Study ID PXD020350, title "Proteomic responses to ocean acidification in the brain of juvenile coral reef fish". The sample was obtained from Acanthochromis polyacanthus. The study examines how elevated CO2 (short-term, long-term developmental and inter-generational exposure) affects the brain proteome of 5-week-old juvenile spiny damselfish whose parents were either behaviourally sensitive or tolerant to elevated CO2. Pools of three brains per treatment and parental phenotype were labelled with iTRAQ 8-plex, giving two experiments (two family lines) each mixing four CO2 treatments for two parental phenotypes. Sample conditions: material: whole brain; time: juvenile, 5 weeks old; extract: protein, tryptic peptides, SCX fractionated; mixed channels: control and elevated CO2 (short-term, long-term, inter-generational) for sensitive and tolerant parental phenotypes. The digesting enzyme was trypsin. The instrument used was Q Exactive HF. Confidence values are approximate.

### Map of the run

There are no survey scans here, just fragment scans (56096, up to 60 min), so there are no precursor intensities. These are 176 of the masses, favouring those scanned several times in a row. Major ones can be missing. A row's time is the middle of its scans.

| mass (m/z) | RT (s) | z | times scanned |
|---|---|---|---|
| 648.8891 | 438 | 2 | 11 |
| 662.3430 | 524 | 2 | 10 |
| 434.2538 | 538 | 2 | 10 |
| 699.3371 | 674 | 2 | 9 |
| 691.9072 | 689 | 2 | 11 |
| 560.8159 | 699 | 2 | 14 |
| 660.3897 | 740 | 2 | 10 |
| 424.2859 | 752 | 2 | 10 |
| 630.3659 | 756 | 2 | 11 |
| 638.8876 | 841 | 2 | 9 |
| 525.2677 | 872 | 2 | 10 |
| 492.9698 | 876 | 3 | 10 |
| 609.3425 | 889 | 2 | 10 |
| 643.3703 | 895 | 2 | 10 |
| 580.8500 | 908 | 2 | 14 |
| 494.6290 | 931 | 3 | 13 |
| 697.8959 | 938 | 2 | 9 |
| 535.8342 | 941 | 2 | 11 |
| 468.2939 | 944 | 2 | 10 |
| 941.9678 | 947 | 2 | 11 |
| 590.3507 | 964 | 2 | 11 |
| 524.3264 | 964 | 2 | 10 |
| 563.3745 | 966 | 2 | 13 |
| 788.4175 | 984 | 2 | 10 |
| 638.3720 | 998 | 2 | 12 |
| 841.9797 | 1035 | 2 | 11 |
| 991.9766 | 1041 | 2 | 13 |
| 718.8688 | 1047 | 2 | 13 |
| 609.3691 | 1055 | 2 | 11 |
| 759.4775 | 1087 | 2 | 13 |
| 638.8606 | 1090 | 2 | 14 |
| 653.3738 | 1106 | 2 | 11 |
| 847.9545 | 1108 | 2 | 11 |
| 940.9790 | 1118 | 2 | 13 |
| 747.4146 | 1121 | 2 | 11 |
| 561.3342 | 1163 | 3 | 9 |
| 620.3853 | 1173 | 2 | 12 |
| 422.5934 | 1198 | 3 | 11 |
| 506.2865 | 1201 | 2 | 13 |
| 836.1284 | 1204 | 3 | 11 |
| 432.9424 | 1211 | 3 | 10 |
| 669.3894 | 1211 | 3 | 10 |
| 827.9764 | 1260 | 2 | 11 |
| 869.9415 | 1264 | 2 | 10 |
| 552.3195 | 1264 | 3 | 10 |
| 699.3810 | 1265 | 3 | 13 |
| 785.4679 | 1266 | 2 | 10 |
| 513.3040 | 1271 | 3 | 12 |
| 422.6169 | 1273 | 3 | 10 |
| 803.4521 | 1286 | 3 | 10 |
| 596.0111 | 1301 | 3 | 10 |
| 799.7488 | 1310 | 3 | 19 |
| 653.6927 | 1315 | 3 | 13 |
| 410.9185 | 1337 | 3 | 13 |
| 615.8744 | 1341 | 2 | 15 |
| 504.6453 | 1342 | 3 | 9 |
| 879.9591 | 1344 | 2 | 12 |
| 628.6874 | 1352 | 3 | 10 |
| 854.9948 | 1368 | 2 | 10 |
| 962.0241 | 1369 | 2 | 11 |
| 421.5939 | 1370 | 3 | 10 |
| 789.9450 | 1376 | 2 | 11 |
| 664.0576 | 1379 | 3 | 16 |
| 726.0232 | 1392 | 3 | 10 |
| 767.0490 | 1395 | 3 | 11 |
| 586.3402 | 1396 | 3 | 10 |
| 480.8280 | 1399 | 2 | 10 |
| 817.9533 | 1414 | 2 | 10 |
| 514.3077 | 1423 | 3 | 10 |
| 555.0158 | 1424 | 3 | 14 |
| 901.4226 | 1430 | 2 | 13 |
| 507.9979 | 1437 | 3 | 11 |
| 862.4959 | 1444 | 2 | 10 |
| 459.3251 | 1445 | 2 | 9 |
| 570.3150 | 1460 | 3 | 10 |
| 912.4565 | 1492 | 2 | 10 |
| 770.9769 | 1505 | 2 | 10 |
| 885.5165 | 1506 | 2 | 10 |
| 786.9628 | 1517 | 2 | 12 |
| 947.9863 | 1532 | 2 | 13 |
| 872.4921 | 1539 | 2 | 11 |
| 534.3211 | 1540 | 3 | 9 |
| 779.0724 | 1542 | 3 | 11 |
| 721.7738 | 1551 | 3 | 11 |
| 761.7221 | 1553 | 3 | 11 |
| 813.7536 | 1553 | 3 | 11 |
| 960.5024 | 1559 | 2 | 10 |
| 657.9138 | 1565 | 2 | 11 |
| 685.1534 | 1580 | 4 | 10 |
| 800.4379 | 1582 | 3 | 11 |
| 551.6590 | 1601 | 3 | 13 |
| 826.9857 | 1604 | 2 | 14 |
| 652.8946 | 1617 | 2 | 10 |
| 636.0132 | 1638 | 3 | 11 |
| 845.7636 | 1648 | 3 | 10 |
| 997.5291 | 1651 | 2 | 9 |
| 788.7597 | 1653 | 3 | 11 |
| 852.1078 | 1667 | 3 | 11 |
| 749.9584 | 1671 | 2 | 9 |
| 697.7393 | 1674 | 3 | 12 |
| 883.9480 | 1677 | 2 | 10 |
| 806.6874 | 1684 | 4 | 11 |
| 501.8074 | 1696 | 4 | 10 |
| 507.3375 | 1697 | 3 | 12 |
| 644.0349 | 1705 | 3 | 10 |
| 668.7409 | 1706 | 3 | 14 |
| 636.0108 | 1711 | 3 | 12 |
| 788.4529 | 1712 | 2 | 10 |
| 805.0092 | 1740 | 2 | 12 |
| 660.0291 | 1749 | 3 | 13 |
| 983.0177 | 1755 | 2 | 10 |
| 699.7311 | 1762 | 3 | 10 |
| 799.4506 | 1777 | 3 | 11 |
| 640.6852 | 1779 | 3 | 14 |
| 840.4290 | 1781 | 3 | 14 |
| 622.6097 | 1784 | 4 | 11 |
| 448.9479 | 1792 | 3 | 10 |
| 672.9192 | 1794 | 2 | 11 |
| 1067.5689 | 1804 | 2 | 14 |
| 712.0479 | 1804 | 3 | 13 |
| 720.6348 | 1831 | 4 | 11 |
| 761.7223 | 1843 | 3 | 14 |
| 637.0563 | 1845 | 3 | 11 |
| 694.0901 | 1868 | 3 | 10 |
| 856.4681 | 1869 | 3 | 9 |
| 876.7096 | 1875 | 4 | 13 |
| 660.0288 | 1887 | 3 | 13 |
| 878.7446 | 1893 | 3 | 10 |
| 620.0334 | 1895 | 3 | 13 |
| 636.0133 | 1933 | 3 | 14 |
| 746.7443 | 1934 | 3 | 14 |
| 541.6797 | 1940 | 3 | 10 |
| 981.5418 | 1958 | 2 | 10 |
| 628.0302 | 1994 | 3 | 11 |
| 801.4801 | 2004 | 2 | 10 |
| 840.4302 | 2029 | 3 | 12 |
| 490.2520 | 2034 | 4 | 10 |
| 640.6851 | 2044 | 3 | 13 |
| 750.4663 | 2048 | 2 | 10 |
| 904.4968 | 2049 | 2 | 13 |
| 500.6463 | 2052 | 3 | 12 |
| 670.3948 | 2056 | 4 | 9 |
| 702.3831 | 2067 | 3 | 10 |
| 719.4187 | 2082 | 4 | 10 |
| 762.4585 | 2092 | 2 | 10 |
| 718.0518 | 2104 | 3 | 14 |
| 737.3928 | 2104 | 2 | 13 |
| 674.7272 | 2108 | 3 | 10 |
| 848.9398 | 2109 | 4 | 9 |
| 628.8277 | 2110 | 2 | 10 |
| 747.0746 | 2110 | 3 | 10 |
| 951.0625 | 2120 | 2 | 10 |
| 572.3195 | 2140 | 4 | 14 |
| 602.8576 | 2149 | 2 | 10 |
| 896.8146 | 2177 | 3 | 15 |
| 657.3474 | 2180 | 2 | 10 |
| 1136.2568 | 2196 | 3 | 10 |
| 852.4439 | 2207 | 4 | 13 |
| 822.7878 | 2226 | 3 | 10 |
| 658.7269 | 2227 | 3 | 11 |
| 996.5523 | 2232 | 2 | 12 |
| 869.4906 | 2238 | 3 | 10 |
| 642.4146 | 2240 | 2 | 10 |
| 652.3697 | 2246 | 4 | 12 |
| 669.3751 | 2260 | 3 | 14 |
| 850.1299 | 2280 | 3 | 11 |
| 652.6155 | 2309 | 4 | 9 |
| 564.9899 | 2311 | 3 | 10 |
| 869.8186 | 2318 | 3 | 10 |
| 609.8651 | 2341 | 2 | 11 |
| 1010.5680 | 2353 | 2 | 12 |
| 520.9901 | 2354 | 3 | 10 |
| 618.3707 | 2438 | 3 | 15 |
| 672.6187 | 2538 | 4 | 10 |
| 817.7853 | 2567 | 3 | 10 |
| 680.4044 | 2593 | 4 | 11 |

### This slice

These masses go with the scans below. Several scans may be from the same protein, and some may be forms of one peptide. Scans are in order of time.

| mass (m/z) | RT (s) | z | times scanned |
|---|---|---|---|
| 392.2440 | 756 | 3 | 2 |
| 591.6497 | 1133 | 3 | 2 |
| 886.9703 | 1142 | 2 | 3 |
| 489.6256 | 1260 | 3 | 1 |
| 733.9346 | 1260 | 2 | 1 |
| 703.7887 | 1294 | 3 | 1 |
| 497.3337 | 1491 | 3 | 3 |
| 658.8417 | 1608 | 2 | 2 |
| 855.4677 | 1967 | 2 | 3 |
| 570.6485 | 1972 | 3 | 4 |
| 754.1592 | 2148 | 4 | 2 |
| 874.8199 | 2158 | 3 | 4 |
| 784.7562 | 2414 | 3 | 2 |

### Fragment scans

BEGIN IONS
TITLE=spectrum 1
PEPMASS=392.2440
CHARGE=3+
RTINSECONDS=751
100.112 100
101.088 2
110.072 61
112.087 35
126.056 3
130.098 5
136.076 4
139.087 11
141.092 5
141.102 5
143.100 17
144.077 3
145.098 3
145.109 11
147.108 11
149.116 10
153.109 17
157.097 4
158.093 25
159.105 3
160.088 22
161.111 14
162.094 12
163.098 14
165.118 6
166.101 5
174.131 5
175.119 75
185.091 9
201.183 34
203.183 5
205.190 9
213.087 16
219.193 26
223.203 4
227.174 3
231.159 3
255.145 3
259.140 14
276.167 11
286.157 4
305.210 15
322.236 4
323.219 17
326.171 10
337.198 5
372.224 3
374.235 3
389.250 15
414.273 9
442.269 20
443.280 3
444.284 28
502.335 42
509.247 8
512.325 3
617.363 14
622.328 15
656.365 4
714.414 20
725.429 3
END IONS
Top hit: (+304.21)-RPDLLTR, probability 0.99
Peak annotations: Imm-R-NH3 at 112.087, y1-NH3 at 158.093, y1 at 175.119, b1^2+ at 231.159, y2-NH3 at 259.140, y2 at 276.167, whole tag at 305.210, int PDL at 326.171, b3^2+ at 337.198, y3-NH3 at 372.224, y3 at 389.250, y4 at 502.335, y5 at 617.363, b3-NH3 at 656.365, y6 at 714.414

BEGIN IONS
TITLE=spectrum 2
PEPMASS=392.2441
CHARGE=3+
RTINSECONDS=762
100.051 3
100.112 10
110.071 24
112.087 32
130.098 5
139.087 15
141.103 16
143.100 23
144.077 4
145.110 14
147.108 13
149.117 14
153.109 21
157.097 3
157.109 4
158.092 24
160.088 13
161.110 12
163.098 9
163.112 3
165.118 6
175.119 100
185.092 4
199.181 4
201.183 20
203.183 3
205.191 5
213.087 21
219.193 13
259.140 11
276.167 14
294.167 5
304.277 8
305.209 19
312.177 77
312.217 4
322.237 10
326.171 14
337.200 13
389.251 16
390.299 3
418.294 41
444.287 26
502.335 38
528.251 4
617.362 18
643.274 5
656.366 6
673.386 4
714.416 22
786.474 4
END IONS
Same precursor as scan 1 and at about the same time. Shared peaks include that scan's b3^2+, y1, y2, y3, y4, y5 and y6.
Top hit: (+304.21)-RPDLLTR, probability 0.99
Peak annotations: Imm-R-NH3 at 112.087, y1-H2O at 157.109, y1-NH3 at 158.092, y1 at 175.119, y2-NH3 at 259.140, y2 at 276.167, int PDL at 326.171, b3^2+ at 337.200, y3 at 389.251, y4 at 502.335, y5 at 617.362, b3-NH3 at 656.366, y6 at 714.416, b4 at 786.474

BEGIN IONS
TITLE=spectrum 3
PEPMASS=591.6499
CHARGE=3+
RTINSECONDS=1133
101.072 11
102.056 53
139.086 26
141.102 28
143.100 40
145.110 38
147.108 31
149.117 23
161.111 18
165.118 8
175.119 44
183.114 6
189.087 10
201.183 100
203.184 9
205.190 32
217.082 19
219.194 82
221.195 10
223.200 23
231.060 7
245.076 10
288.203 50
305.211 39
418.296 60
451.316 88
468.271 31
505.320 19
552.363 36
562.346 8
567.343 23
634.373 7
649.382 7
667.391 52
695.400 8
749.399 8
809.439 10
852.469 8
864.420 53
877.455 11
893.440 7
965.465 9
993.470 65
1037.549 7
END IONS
Top hit: (+304.21)-ISEDDEIDTK(+304.21), probability 0.99
Peak annotations: Imm-E at 102.056, whole tag at 305.211, b1 at 418.296, y1 at 451.316, b2 at 505.320, y2 at 552.363, b3 at 634.373, y3-H2O at 649.382, y3 at 667.391, b4 at 749.399, b5 at 864.420, a6 at 965.465, b6 at 993.470

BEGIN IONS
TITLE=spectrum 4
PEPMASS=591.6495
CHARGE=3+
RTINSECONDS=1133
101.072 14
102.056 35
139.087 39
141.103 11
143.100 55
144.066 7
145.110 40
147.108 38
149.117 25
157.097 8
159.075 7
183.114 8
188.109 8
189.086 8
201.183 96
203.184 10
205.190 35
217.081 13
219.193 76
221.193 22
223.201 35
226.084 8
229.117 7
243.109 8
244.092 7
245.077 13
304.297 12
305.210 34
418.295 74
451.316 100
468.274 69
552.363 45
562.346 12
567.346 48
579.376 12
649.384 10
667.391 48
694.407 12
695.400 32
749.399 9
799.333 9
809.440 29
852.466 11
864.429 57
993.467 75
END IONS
Same precursor as scan 3 and at about the same time. Shared peaks include that scan's b1, b4, b5, b6, y1, y2 and y3.
Top hit: (+304.21)-ISEDDEIDTK(+304.21), probability 0.99
Peak annotations: Imm-E at 102.056, whole tag at 305.210, b1 at 418.295, y1 at 451.316, y2 at 552.363, y3-H2O at 649.384, y3 at 667.391, b4 at 749.399, b5 at 864.429, b6 at 993.467

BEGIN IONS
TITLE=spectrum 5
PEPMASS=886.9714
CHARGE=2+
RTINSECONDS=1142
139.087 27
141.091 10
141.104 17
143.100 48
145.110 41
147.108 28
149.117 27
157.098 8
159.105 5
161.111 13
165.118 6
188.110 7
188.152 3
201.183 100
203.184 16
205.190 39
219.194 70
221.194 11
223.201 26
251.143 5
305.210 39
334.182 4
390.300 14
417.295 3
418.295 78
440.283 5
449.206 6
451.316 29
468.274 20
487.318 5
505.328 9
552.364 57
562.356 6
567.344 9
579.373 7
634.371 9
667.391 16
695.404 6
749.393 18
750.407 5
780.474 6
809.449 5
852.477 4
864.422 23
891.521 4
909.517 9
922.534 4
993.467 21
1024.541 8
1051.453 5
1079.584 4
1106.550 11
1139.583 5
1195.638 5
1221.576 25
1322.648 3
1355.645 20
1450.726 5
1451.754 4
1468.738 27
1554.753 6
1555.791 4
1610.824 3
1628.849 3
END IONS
The same neutral mass as scan 3, at another charge and at about the same time. The peaks in common include scan 3's b2, b3, b4, b5, b6, y1, y2 and y3.
Top hit: (+304.21)-ISEDDEIDTK(+304.21), probability 0.99
Peak annotations: whole tag at 305.210, a1 at 390.300, b1 at 418.295, y1 at 451.316, b2-H2O at 487.318, b2 at 505.328, y2 at 552.364, b3 at 634.371, y3 at 667.391, b4 at 749.393, y4 at 780.474, b5 at 864.422, y5 at 909.517, b6 at 993.467, y6 at 1024.541, b7 at 1106.550, y7 at 1139.583, b8 at 1221.576, y9 at 1355.645
Probably co-isolated: (+304.21)-YVQNLSADQK(+304.21), 2+, precursor 887.50. Ions: b2 at 567.344, y2 at 579.373, b3 at 695.404, b4 at 809.449, y5 at 852.477, b5 at 922.534

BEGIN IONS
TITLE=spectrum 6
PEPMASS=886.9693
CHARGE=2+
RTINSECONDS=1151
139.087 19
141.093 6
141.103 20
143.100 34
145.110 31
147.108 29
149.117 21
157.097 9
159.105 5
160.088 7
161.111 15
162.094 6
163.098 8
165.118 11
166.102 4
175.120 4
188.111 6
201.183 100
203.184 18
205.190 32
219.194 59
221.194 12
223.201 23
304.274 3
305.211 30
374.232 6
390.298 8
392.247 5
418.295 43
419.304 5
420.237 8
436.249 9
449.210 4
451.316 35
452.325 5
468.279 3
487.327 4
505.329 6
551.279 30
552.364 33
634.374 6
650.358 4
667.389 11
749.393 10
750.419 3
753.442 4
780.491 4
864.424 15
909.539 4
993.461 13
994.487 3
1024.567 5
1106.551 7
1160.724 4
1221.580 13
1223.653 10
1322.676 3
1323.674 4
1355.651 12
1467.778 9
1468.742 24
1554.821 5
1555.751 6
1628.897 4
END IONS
Same neutral mass as scan 4, at another charge and at about the same time. Recurring here: that scan's b1, b4, b5, b6, y1, y2 and y3.
Top hit: (+304.21)-ISEDDEIDTK(+304.21), probability 0.99
Peak annotations: whole tag at 305.211, a1 at 390.298, b1 at 418.295, y1 at 451.316, b2 at 505.329, y2 at 552.364, b3 at 634.374, y3-NH3 at 650.358, y3 at 667.389, b4 at 749.393, b5 at 864.424, b6 at 993.461, b7 at 1106.551, b8 at 1221.580, y9 at 1355.651

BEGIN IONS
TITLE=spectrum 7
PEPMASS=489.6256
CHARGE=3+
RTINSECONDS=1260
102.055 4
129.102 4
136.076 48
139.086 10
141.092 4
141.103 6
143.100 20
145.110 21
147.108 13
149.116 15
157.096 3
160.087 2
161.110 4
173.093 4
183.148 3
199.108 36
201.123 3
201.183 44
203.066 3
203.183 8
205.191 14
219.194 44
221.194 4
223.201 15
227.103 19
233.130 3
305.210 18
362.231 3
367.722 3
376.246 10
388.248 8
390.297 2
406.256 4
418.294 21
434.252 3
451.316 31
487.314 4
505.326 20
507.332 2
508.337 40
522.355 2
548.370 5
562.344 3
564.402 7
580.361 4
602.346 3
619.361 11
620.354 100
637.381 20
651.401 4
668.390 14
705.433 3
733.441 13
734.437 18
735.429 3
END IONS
Top hit: (+304.21)-LSDIPEGK(+304.21), probability 0.99
Peak annotations: Imm-E at 102.055, whole tag at 305.210, y4^2+ at 367.722, a1 at 390.297, b1 at 418.294, y1 at 451.316, b2-H2O at 487.314, b2 at 505.326, y2 at 508.337, b3-H2O at 602.346, y3-H2O at 619.361, b3 at 620.354, y3 at 637.381, b4 at 733.441, y4 at 734.437

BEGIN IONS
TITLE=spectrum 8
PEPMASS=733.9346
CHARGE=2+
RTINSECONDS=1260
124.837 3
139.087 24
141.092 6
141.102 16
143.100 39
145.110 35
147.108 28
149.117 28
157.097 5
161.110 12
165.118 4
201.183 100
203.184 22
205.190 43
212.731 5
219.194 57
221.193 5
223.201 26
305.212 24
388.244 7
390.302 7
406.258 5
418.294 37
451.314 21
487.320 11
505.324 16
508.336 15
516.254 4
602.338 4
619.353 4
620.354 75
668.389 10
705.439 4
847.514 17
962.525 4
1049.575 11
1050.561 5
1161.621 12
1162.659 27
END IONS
Same neutral mass as scan 7, at another charge and at about the same time. Shared peaks include scan 7's b1, b2, b3, y1 and y2.
Top hit: (+304.21)-LSDIPEGK(+304.21), probability 0.98
Peak annotations: whole tag at 305.212, a1 at 390.302, b1 at 418.294, y1 at 451.314, b2-H2O at 487.320, b2 at 505.324, y2 at 508.336, b3-H2O at 602.338, b3 at 620.354, y5 at 847.514, y7 at 1049.575

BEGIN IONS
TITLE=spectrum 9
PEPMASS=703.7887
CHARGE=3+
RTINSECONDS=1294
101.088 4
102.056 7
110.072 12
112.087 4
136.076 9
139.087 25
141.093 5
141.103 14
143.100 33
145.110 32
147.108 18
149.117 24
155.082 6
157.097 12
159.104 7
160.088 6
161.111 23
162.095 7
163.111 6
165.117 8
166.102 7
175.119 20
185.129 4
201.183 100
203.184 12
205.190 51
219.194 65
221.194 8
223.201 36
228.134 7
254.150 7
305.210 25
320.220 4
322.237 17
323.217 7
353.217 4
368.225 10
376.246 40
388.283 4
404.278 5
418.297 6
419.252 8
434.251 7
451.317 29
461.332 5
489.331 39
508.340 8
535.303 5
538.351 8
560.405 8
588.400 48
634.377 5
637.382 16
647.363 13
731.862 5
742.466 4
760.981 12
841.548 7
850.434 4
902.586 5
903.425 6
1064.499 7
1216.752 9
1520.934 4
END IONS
Top hit: (+304.21)-ALVPGVVVK(+304.21)GEK(+304.21) isolated at M+1, probability 0.99
Peak annotations: Imm-E at 102.056, int VPG at 254.150, whole tag at 305.210, int VPGV at 353.217, b1 at 376.246, y1 at 451.317, a2 at 461.332, b2 at 489.331, a3 at 560.405, b3 at 588.400, y3 at 637.382, b5 at 742.466, y9^2+ at 760.981, b6 at 841.548, y9 at 1520.934

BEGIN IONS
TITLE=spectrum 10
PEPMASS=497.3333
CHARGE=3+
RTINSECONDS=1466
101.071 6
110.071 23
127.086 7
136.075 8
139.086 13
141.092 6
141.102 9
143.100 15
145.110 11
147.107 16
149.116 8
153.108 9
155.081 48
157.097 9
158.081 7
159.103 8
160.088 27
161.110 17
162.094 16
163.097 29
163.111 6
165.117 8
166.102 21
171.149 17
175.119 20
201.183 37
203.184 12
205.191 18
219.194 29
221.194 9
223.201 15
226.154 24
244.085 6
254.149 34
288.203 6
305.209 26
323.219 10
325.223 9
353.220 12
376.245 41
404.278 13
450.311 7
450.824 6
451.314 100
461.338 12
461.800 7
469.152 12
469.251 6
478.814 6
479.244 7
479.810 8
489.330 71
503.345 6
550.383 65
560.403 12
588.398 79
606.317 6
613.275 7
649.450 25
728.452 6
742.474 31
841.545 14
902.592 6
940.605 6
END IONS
Top hit: (+304.21)-ALVPGVVVK(+304.21), probability 0.99
Peak annotations: int VPG at 254.149, whole tag at 305.209, b1 at 376.245, y1 at 451.314, a2 at 461.338, b2 at 489.330, y2 at 550.383, a3 at 560.403, b3 at 588.398, y3 at 649.450, b5 at 742.474, b6 at 841.545, y6 at 902.592, b7 at 940.605

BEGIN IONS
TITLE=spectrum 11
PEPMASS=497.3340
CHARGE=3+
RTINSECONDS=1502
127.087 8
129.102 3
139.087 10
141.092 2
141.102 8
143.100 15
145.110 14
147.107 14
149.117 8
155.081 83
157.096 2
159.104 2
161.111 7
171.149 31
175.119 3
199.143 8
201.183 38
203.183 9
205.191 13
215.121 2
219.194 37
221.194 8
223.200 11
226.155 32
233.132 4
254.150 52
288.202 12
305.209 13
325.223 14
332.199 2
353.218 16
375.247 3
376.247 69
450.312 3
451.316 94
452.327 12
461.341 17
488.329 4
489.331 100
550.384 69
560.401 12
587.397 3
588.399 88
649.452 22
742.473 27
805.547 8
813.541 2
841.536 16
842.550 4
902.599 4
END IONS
Same precursor as scan 10. Recurring here: scan 10's b2, b3, b5, b6, y1, y2, y3 and y6.
Top hit: (+304.21)-ALVPGVVVK(+304.21), probability 0.99
Peak annotations: int PG-CO at 127.087, int GV-CO at 129.102, int PG at 155.081, int GV at 157.096, int VV-CO at 171.149, int VV at 199.143, int VPG at 254.150, whole tag at 305.209, int VPGV at 353.218, b1 at 376.247, y1 at 451.316, a2 at 461.341, b2 at 489.331, y2 at 550.384, a3 at 560.401, b3 at 588.399, y3 at 649.452, b5 at 742.473, y5 at 805.547, a6 at 813.541, b6 at 841.536, y6 at 902.599

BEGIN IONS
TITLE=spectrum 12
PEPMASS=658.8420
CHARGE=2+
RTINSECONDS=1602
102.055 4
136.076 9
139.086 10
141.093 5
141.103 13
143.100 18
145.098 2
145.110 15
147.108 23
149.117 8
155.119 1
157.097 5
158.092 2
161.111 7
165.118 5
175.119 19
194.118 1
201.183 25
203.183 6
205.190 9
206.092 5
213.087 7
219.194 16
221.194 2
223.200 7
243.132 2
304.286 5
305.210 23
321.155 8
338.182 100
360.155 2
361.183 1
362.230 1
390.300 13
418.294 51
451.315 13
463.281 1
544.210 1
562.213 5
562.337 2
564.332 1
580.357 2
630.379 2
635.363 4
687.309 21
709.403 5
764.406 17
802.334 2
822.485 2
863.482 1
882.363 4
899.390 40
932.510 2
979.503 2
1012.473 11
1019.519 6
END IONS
Top hit: (+304.21)-IPDFSDYR, probability 0.98
Peak annotations: Imm-Y at 136.076, y1-NH3 at 158.092, y1 at 175.119, int PD at 213.087, whole tag at 305.210, y2-NH3 at 321.155, y2 at 338.182, int PDF at 360.155, a1 at 390.300, b1 at 418.294, int PDFSD at 562.213, b3 at 630.379, y5 at 687.309, y6 at 802.334, y7-NH3 at 882.363, y7 at 899.390, b6 at 979.503
Probably co-isolated: (+304.21)-TGTAEVSSILEEK(+304.21), 3+, precursor 658.04. Ions: y1 at 451.315, b2 at 463.281, b3 at 564.332, y2 at 580.357, b4 at 635.363, y3 at 709.403, b5 at 764.406, y4 at 822.485, b6 at 863.482

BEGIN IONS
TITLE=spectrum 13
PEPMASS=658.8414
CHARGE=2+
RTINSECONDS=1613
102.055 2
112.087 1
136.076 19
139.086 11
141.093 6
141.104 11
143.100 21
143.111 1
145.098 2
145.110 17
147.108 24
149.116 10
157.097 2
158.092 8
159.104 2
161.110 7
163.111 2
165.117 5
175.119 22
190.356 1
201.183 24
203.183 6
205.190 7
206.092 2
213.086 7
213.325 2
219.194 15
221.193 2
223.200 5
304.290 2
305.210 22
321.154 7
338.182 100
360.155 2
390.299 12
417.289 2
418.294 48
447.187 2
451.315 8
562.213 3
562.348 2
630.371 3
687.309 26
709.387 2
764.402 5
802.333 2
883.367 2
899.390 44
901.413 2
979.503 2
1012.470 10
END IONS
The same precursor as scan 12 and at about the same time. The peaks in common include scan 12's b1, b3, b6, y1, y2, y5, y6 and y7.
Top hit: (+304.21)-IPDFSDYR, probability 0.99
Peak annotations: Imm-R-NH3 at 112.087, Imm-Y at 136.076, y1-NH3 at 158.092, y1 at 175.119, int PD at 213.086, whole tag at 305.210, y2-NH3 at 321.154, y2 at 338.182, int PDF at 360.155, a1 at 390.299, b1 at 418.294, int PDFS at 447.187, int PDFSD at 562.213, b3 at 630.371, y5 at 687.309, y6 at 802.333, y7 at 899.390, b6 at 979.503

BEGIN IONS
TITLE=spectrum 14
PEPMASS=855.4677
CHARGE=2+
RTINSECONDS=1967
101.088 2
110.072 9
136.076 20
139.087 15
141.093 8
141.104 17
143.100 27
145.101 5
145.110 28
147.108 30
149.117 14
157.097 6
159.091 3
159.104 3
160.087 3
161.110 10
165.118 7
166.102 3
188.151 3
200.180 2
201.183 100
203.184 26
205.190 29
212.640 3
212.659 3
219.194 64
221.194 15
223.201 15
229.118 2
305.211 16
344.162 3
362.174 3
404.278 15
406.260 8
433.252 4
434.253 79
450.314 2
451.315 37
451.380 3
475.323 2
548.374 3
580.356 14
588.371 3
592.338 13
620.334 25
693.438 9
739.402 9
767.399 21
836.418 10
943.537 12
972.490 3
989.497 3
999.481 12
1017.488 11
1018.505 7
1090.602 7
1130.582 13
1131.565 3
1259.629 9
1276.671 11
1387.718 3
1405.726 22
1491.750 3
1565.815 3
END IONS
Top hit: (+304.21)-EWFSYLEK(+304.21), probability 0.99
Peak annotations: Imm-Y at 136.076, Imm-W at 159.091, whole tag at 305.211, a1 at 406.260, b1 at 434.253, y1 at 451.315, y2 at 580.356, a2 at 592.338, b2 at 620.334, y3 at 693.438, a3 at 739.402, b3 at 767.399, b4-H2O at 836.418, y5 at 943.537, a5 at 989.497, b5-H2O at 999.481, b5 at 1017.488, y6 at 1090.602, b6 at 1130.582, b7 at 1259.629, y7 at 1276.671

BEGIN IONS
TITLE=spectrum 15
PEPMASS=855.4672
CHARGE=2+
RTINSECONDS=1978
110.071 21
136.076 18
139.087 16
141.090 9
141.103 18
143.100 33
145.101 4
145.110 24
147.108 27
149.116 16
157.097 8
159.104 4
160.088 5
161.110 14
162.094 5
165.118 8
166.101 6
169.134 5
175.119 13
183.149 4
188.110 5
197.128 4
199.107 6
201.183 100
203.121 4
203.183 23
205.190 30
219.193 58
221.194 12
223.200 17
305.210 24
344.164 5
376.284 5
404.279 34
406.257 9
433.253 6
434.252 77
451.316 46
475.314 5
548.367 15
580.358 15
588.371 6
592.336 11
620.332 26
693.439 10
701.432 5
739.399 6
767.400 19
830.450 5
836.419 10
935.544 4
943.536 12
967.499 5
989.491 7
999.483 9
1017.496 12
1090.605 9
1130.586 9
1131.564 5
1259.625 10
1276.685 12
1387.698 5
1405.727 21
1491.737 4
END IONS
The same precursor as scan 14 and at about the same time. Recurring here: that scan's b6, b7, y1, y2, y3, y5, y6 and y7.
Top hit: (+304.21)-EWFSYLEK(+304.21), probability 0.99
Peak annotations: Imm-Y at 136.076, whole tag at 305.210, a1 at 406.257, b1 at 434.252, y1 at 451.316, y2 at 580.358, a2 at 592.336, b2 at 620.332, y3 at 693.439, a3 at 739.399, b3 at 767.400, b4-H2O at 836.419, y5 at 943.536, b5-H2O at 999.483, b5 at 1017.496, y6 at 1090.605, b6 at 1130.586, b7 at 1259.625, y7 at 1276.685

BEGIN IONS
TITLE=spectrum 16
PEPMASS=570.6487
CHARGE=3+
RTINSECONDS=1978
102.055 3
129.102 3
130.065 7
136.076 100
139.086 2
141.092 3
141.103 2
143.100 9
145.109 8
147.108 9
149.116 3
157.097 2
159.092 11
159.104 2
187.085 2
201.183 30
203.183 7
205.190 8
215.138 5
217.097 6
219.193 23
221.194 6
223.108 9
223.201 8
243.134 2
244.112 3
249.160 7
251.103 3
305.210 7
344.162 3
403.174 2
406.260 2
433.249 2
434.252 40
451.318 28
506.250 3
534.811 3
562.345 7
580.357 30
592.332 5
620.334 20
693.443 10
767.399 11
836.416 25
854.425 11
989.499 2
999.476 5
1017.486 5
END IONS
Same neutral mass as scan 14, at another charge and at about the same time. Recurring here: that scan's b1, b2, b3, b5, y1, y2 and y3.
Top hit: (+304.21)-EWFSYLEK(+304.21), probability 0.99
Peak annotations: Imm-E at 102.055, Imm-Y at 136.076, Imm-W at 159.092, int LE-CO at 215.138, int SY-CO at 223.108, int LE at 243.134, int SY at 251.103, whole tag at 305.210, a1 at 406.260, b1 at 434.252, y1 at 451.318, y2-H2O at 562.345, y2 at 580.357, a2 at 592.332, b2 at 620.334, y3 at 693.443, b3 at 767.399, b4-H2O at 836.416, b4 at 854.425, a5 at 989.499, b5-H2O at 999.476, b5 at 1017.486

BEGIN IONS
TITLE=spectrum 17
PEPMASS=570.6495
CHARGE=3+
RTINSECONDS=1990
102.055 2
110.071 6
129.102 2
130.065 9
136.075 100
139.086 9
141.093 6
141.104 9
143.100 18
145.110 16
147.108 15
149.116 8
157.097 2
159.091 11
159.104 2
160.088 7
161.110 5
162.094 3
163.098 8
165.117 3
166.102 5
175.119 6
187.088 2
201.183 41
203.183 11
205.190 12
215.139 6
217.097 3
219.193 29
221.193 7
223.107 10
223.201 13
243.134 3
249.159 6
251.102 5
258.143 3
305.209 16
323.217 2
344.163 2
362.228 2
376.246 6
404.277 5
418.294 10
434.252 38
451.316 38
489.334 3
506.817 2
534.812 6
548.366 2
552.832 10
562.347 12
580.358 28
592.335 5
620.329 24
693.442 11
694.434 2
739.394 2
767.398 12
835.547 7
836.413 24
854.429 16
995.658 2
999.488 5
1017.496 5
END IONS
Same precursor as scan 16 and at about the same time. Recurring here: that scan's b1, b2, b3, b4, b5, y1, y2 and y3.
Top hit: (+304.21)-EWFSYLEK(+304.21), probability 0.99
Peak annotations: Imm-E at 102.055, Imm-Y at 136.075, Imm-W at 159.091, int LE-CO at 215.139, int SY-CO at 223.107, int LE at 243.134, int SY at 251.102, whole tag at 305.209, b1 at 434.252, y1 at 451.316, y2-H2O at 562.347, y2 at 580.358, a2 at 592.335, b2 at 620.329, y3 at 693.442, b3 at 767.398, b4-H2O at 836.413, b4 at 854.429, b5-H2O at 999.488, b5 at 1017.496

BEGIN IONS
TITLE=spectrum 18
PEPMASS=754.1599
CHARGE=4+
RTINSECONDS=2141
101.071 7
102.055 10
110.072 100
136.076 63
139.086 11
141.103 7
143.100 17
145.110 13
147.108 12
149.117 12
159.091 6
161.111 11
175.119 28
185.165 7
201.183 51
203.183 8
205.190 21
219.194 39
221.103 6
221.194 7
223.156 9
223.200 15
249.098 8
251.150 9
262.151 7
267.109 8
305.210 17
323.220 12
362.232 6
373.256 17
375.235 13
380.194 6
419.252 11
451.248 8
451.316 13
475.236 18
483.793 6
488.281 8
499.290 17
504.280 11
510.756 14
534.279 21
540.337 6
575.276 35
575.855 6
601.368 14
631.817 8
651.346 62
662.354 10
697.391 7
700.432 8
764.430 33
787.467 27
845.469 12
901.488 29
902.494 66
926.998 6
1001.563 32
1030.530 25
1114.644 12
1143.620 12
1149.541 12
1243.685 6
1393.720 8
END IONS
Top hit: (+304.21)-NDK(+304.21)LAQDNLSYIEHIFEISR, probability 0.99
Peak annotations: Imm-Q at 101.071, Imm-E at 102.055, Imm-H at 110.072, Imm-Y at 136.076, y1 at 175.119, int HI-CO at 223.156, int EH-H2O at 249.098, int HI at 251.150, y2 at 262.151, int EH at 267.109, whole tag at 305.210, y3 at 375.235, int IEH at 380.194, b1 at 419.252, y7^2+ at 451.248, b3^2+ at 483.793, y4 at 504.280, b2 at 534.279, b4^2+ at 540.337, b5^2+ at 575.855, y5 at 651.346, y6 at 764.430, b10-H2O^2+ at 845.469, y7 at 901.488, b11-H2O^2+ at 926.998, y8 at 1030.530, y9 at 1143.620, y11 at 1393.720
Probably co-isolated: (+304.21)-GHYTEGAELVDSVLDVVR, 3+, precursor 755.07. Ions: y3 at 373.256, y4 at 488.281, b2 at 499.290, y5 at 601.368, b3 at 662.354, y6 at 700.432, y7 at 787.467, y8 at 902.494, y9 at 1001.563, y10 at 1114.644, b8 at 1149.541, y11 at 1243.685

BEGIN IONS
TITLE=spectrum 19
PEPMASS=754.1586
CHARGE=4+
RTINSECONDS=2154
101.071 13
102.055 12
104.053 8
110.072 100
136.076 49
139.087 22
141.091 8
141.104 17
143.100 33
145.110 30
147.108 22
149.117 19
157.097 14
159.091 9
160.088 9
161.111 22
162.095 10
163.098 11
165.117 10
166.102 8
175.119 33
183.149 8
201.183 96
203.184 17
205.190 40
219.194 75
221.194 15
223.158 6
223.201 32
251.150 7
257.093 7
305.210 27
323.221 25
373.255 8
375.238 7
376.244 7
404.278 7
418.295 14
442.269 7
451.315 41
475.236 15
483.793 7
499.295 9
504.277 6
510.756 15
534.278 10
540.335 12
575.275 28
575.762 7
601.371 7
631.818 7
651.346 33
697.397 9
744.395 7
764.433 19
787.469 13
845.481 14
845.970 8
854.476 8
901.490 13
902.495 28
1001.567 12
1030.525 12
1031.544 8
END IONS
Same precursor as scan 18 and at about the same time. Shared peaks include that scan's b4^2+, y1, y3, y4, y5, y6, y7 and y8.
Top hit: (+304.21)-NDK(+304.21)LAQDNLSYIEHIFEISR, probability 0.99
Peak annotations: Imm-Q at 101.071, Imm-E at 102.055, Imm-H at 110.072, Imm-Y at 136.076, y1 at 175.119, whole tag at 305.210, y3 at 375.238, b3^2+ at 483.793, y4 at 504.277, b2 at 534.278, b4^2+ at 540.335, y5 at 651.346, b7^2+ at 697.397, y6 at 764.433, b10-H2O^2+ at 845.481, b10-NH3^2+ at 845.970, b10^2+ at 854.476, y7 at 901.490, y8 at 1030.525
Probably co-isolated: (+304.21)-GHYTEGAELVDSVLDVVR, 3+, precursor 755.07. Ions: y3 at 373.255, b2 at 499.295, y7 at 787.469, y8 at 902.495, y9 at 1001.567

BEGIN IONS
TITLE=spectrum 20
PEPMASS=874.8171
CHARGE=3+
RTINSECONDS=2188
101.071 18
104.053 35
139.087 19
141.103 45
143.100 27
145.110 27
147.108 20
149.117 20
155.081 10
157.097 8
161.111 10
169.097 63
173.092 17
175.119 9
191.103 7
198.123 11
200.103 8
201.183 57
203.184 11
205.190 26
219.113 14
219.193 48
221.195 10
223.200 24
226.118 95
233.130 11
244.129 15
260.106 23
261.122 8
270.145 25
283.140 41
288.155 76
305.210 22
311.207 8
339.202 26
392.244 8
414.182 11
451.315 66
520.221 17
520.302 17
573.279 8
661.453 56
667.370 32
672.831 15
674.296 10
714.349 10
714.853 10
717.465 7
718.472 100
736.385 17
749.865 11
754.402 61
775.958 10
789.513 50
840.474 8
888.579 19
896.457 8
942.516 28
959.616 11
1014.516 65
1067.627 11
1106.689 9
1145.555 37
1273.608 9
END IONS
Top hit: (+304.21)-SGAFSPYMQATAFAVAGPLK(+304.21), probability 0.90
Peak annotations: Imm-Q at 101.071, Imm-M at 104.053, int AGP at 226.118, int ATA at 244.129, whole tag at 305.210, int AGPL at 339.202, b1 at 392.244, y1 at 451.315, int PYMQ at 520.221, b3 at 520.302, y3 at 661.453, b4 at 667.370, y4 at 718.472, b5-H2O at 736.385, b5 at 754.402, y5 at 789.513, y6 at 888.579, y7 at 959.616, b7 at 1014.516, y8 at 1106.689, b8 at 1145.555, b9 at 1273.608

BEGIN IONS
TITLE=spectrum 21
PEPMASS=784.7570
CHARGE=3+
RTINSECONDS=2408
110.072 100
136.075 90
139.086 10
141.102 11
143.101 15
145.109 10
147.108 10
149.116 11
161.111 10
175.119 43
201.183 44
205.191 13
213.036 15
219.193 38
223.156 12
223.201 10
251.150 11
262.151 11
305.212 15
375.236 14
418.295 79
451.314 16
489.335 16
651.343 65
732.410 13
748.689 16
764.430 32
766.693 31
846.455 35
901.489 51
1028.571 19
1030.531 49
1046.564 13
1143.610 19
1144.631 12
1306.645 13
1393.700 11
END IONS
Against scan 19, this peptide measures about 661.36 Da lighter. Shared peaks include that scan's y1, y3, y5, y6, y7 and y8.
Top hit: (+304.21)-LAQDNLSYIEHIFEISR, probability 0.99
Peak annotations: Imm-H at 110.072, Imm-Y at 136.075, y1 at 175.119, int HI-CO at 223.156, int HI at 251.150, y2 at 262.151, whole tag at 305.212, y3 at 375.236, b1 at 418.295, b2 at 489.335, y5 at 651.343, b4 at 732.410, y6 at 764.430, b5 at 846.455, y7 at 901.489, b7-H2O at 1028.571, y8 at 1030.531, b7 at 1046.564, y9 at 1143.610, y11 at 1393.700

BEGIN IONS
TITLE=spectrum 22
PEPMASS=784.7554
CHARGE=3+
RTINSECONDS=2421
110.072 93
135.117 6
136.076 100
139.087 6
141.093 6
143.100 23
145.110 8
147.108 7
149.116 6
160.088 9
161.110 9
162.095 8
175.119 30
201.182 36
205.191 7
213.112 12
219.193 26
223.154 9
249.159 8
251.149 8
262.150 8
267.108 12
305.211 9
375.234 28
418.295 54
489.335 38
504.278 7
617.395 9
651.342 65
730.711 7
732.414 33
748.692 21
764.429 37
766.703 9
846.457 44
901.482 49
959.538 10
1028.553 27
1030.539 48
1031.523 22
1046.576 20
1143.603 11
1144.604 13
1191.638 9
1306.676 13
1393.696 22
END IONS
The same precursor as scan 21 and at about the same time. The peaks in common include scan 21's y2, y3, y5, y6, y7, y8, y9 and y11.
Top hit: (+304.21)-LAQDNLSYIEHIFEISR, probability 0.99
Peak annotations: Imm-H at 110.072, Imm-Y at 136.076, y1 at 175.119, int HI-CO at 223.154, int HI at 251.149, y2 at 262.150, int EH at 267.108, whole tag at 305.211, y3 at 375.234, b1 at 418.295, b2 at 489.335, y4 at 504.278, b3 at 617.395, y5 at 651.342, b4 at 732.414, y6 at 764.429, b5 at 846.457, y7 at 901.482, b6 at 959.538, b7-H2O at 1028.553, y8 at 1030.539, b7 at 1046.576, y9 at 1143.603, y9 isotope at 1144.604, b8-H2O at 1191.638, y10 at 1306.676, y11 at 1393.696

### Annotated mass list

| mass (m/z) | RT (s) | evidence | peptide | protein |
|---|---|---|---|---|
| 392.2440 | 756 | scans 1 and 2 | (+304.21)-RPDLLTR | Astrocytic phosphoprotein PEA-15 (A0A3Q1FWW5) |
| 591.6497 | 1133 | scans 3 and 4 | (+304.21)-ISEDDEIDTK(+304.21) | Astrocytic phosphoprotein PEA-15 (A0A3Q1FWW5) |
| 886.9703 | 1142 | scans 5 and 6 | (+304.21)-ISEDDEIDTK(+304.21) | Astrocytic phosphoprotein PEA-15 (A0A3Q1FWW5) |
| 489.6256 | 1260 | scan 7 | (+304.21)-LSDIPEGK(+304.21) | Cytochrome b-c1 complex subunit Rieske, mitochondrial (A0A3Q1FJC6) |
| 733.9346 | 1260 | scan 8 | (+304.21)-LSDIPEGK(+304.21) | Cytochrome b-c1 complex subunit Rieske, mitochondrial (A0A3Q1FJC6) |
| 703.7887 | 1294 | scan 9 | (+304.21)-ALVPGVVVK(+304.21)GEK(+304.21) isolated at M+1 | Cytochrome b-c1 complex subunit Rieske, mitochondrial (A0A3Q1FJC6) |
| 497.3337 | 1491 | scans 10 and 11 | (+304.21)-ALVPGVVVK(+304.21) | Cytochrome b-c1 complex subunit Rieske, mitochondrial (A0A3Q1FJC6) |
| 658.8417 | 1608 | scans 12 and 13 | (+304.21)-IPDFSDYR | Cytochrome b-c1 complex subunit Rieske, mitochondrial (A0A3Q1FJC6) |
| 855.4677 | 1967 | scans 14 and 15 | (+304.21)-EWFSYLEK(+304.21) | Astrocytic phosphoprotein PEA-15 (A0A3Q1FWW5) |
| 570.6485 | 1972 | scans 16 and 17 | (+304.21)-EWFSYLEK(+304.21) | Astrocytic phosphoprotein PEA-15 (A0A3Q1FWW5) |
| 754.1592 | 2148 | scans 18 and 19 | (+304.21)-NDK(+304.21)LAQDNLSYIEHIFEISR | Astrocytic phosphoprotein PEA-15 (A0A3Q1FWW5) |
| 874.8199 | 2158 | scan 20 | (+304.21)-SGAFSPYMQATAFAVAGPLK(+304.21) | Cytochrome b-c1 complex subunit Rieske, mitochondrial (A0A3Q1FJC6) |
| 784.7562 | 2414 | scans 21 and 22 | (+304.21)-LAQDNLSYIEHIFEISR | Astrocytic phosphoprotein PEA-15 (A0A3Q1FWW5) |

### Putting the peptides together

- Scans 1, 2, 3, 4, 5, 6, 14, 15, 16, 17, 18, 19, 21 and 22: 5 peptides of Astrocytic phosphoprotein PEA-15 (A0A3Q1FWW5). These scans cover residues 44-78 and 89-98 of its 130 residues.
- Scans 7, 8, 9, 10, 11, 12, 13 and 20: 5 peptides of Cytochrome b-c1 complex subunit Rieske, mitochondrial (A0A3Q1FJC6). These scans cover residues 8-39, 84-91 and 155-162 of its 273 residues.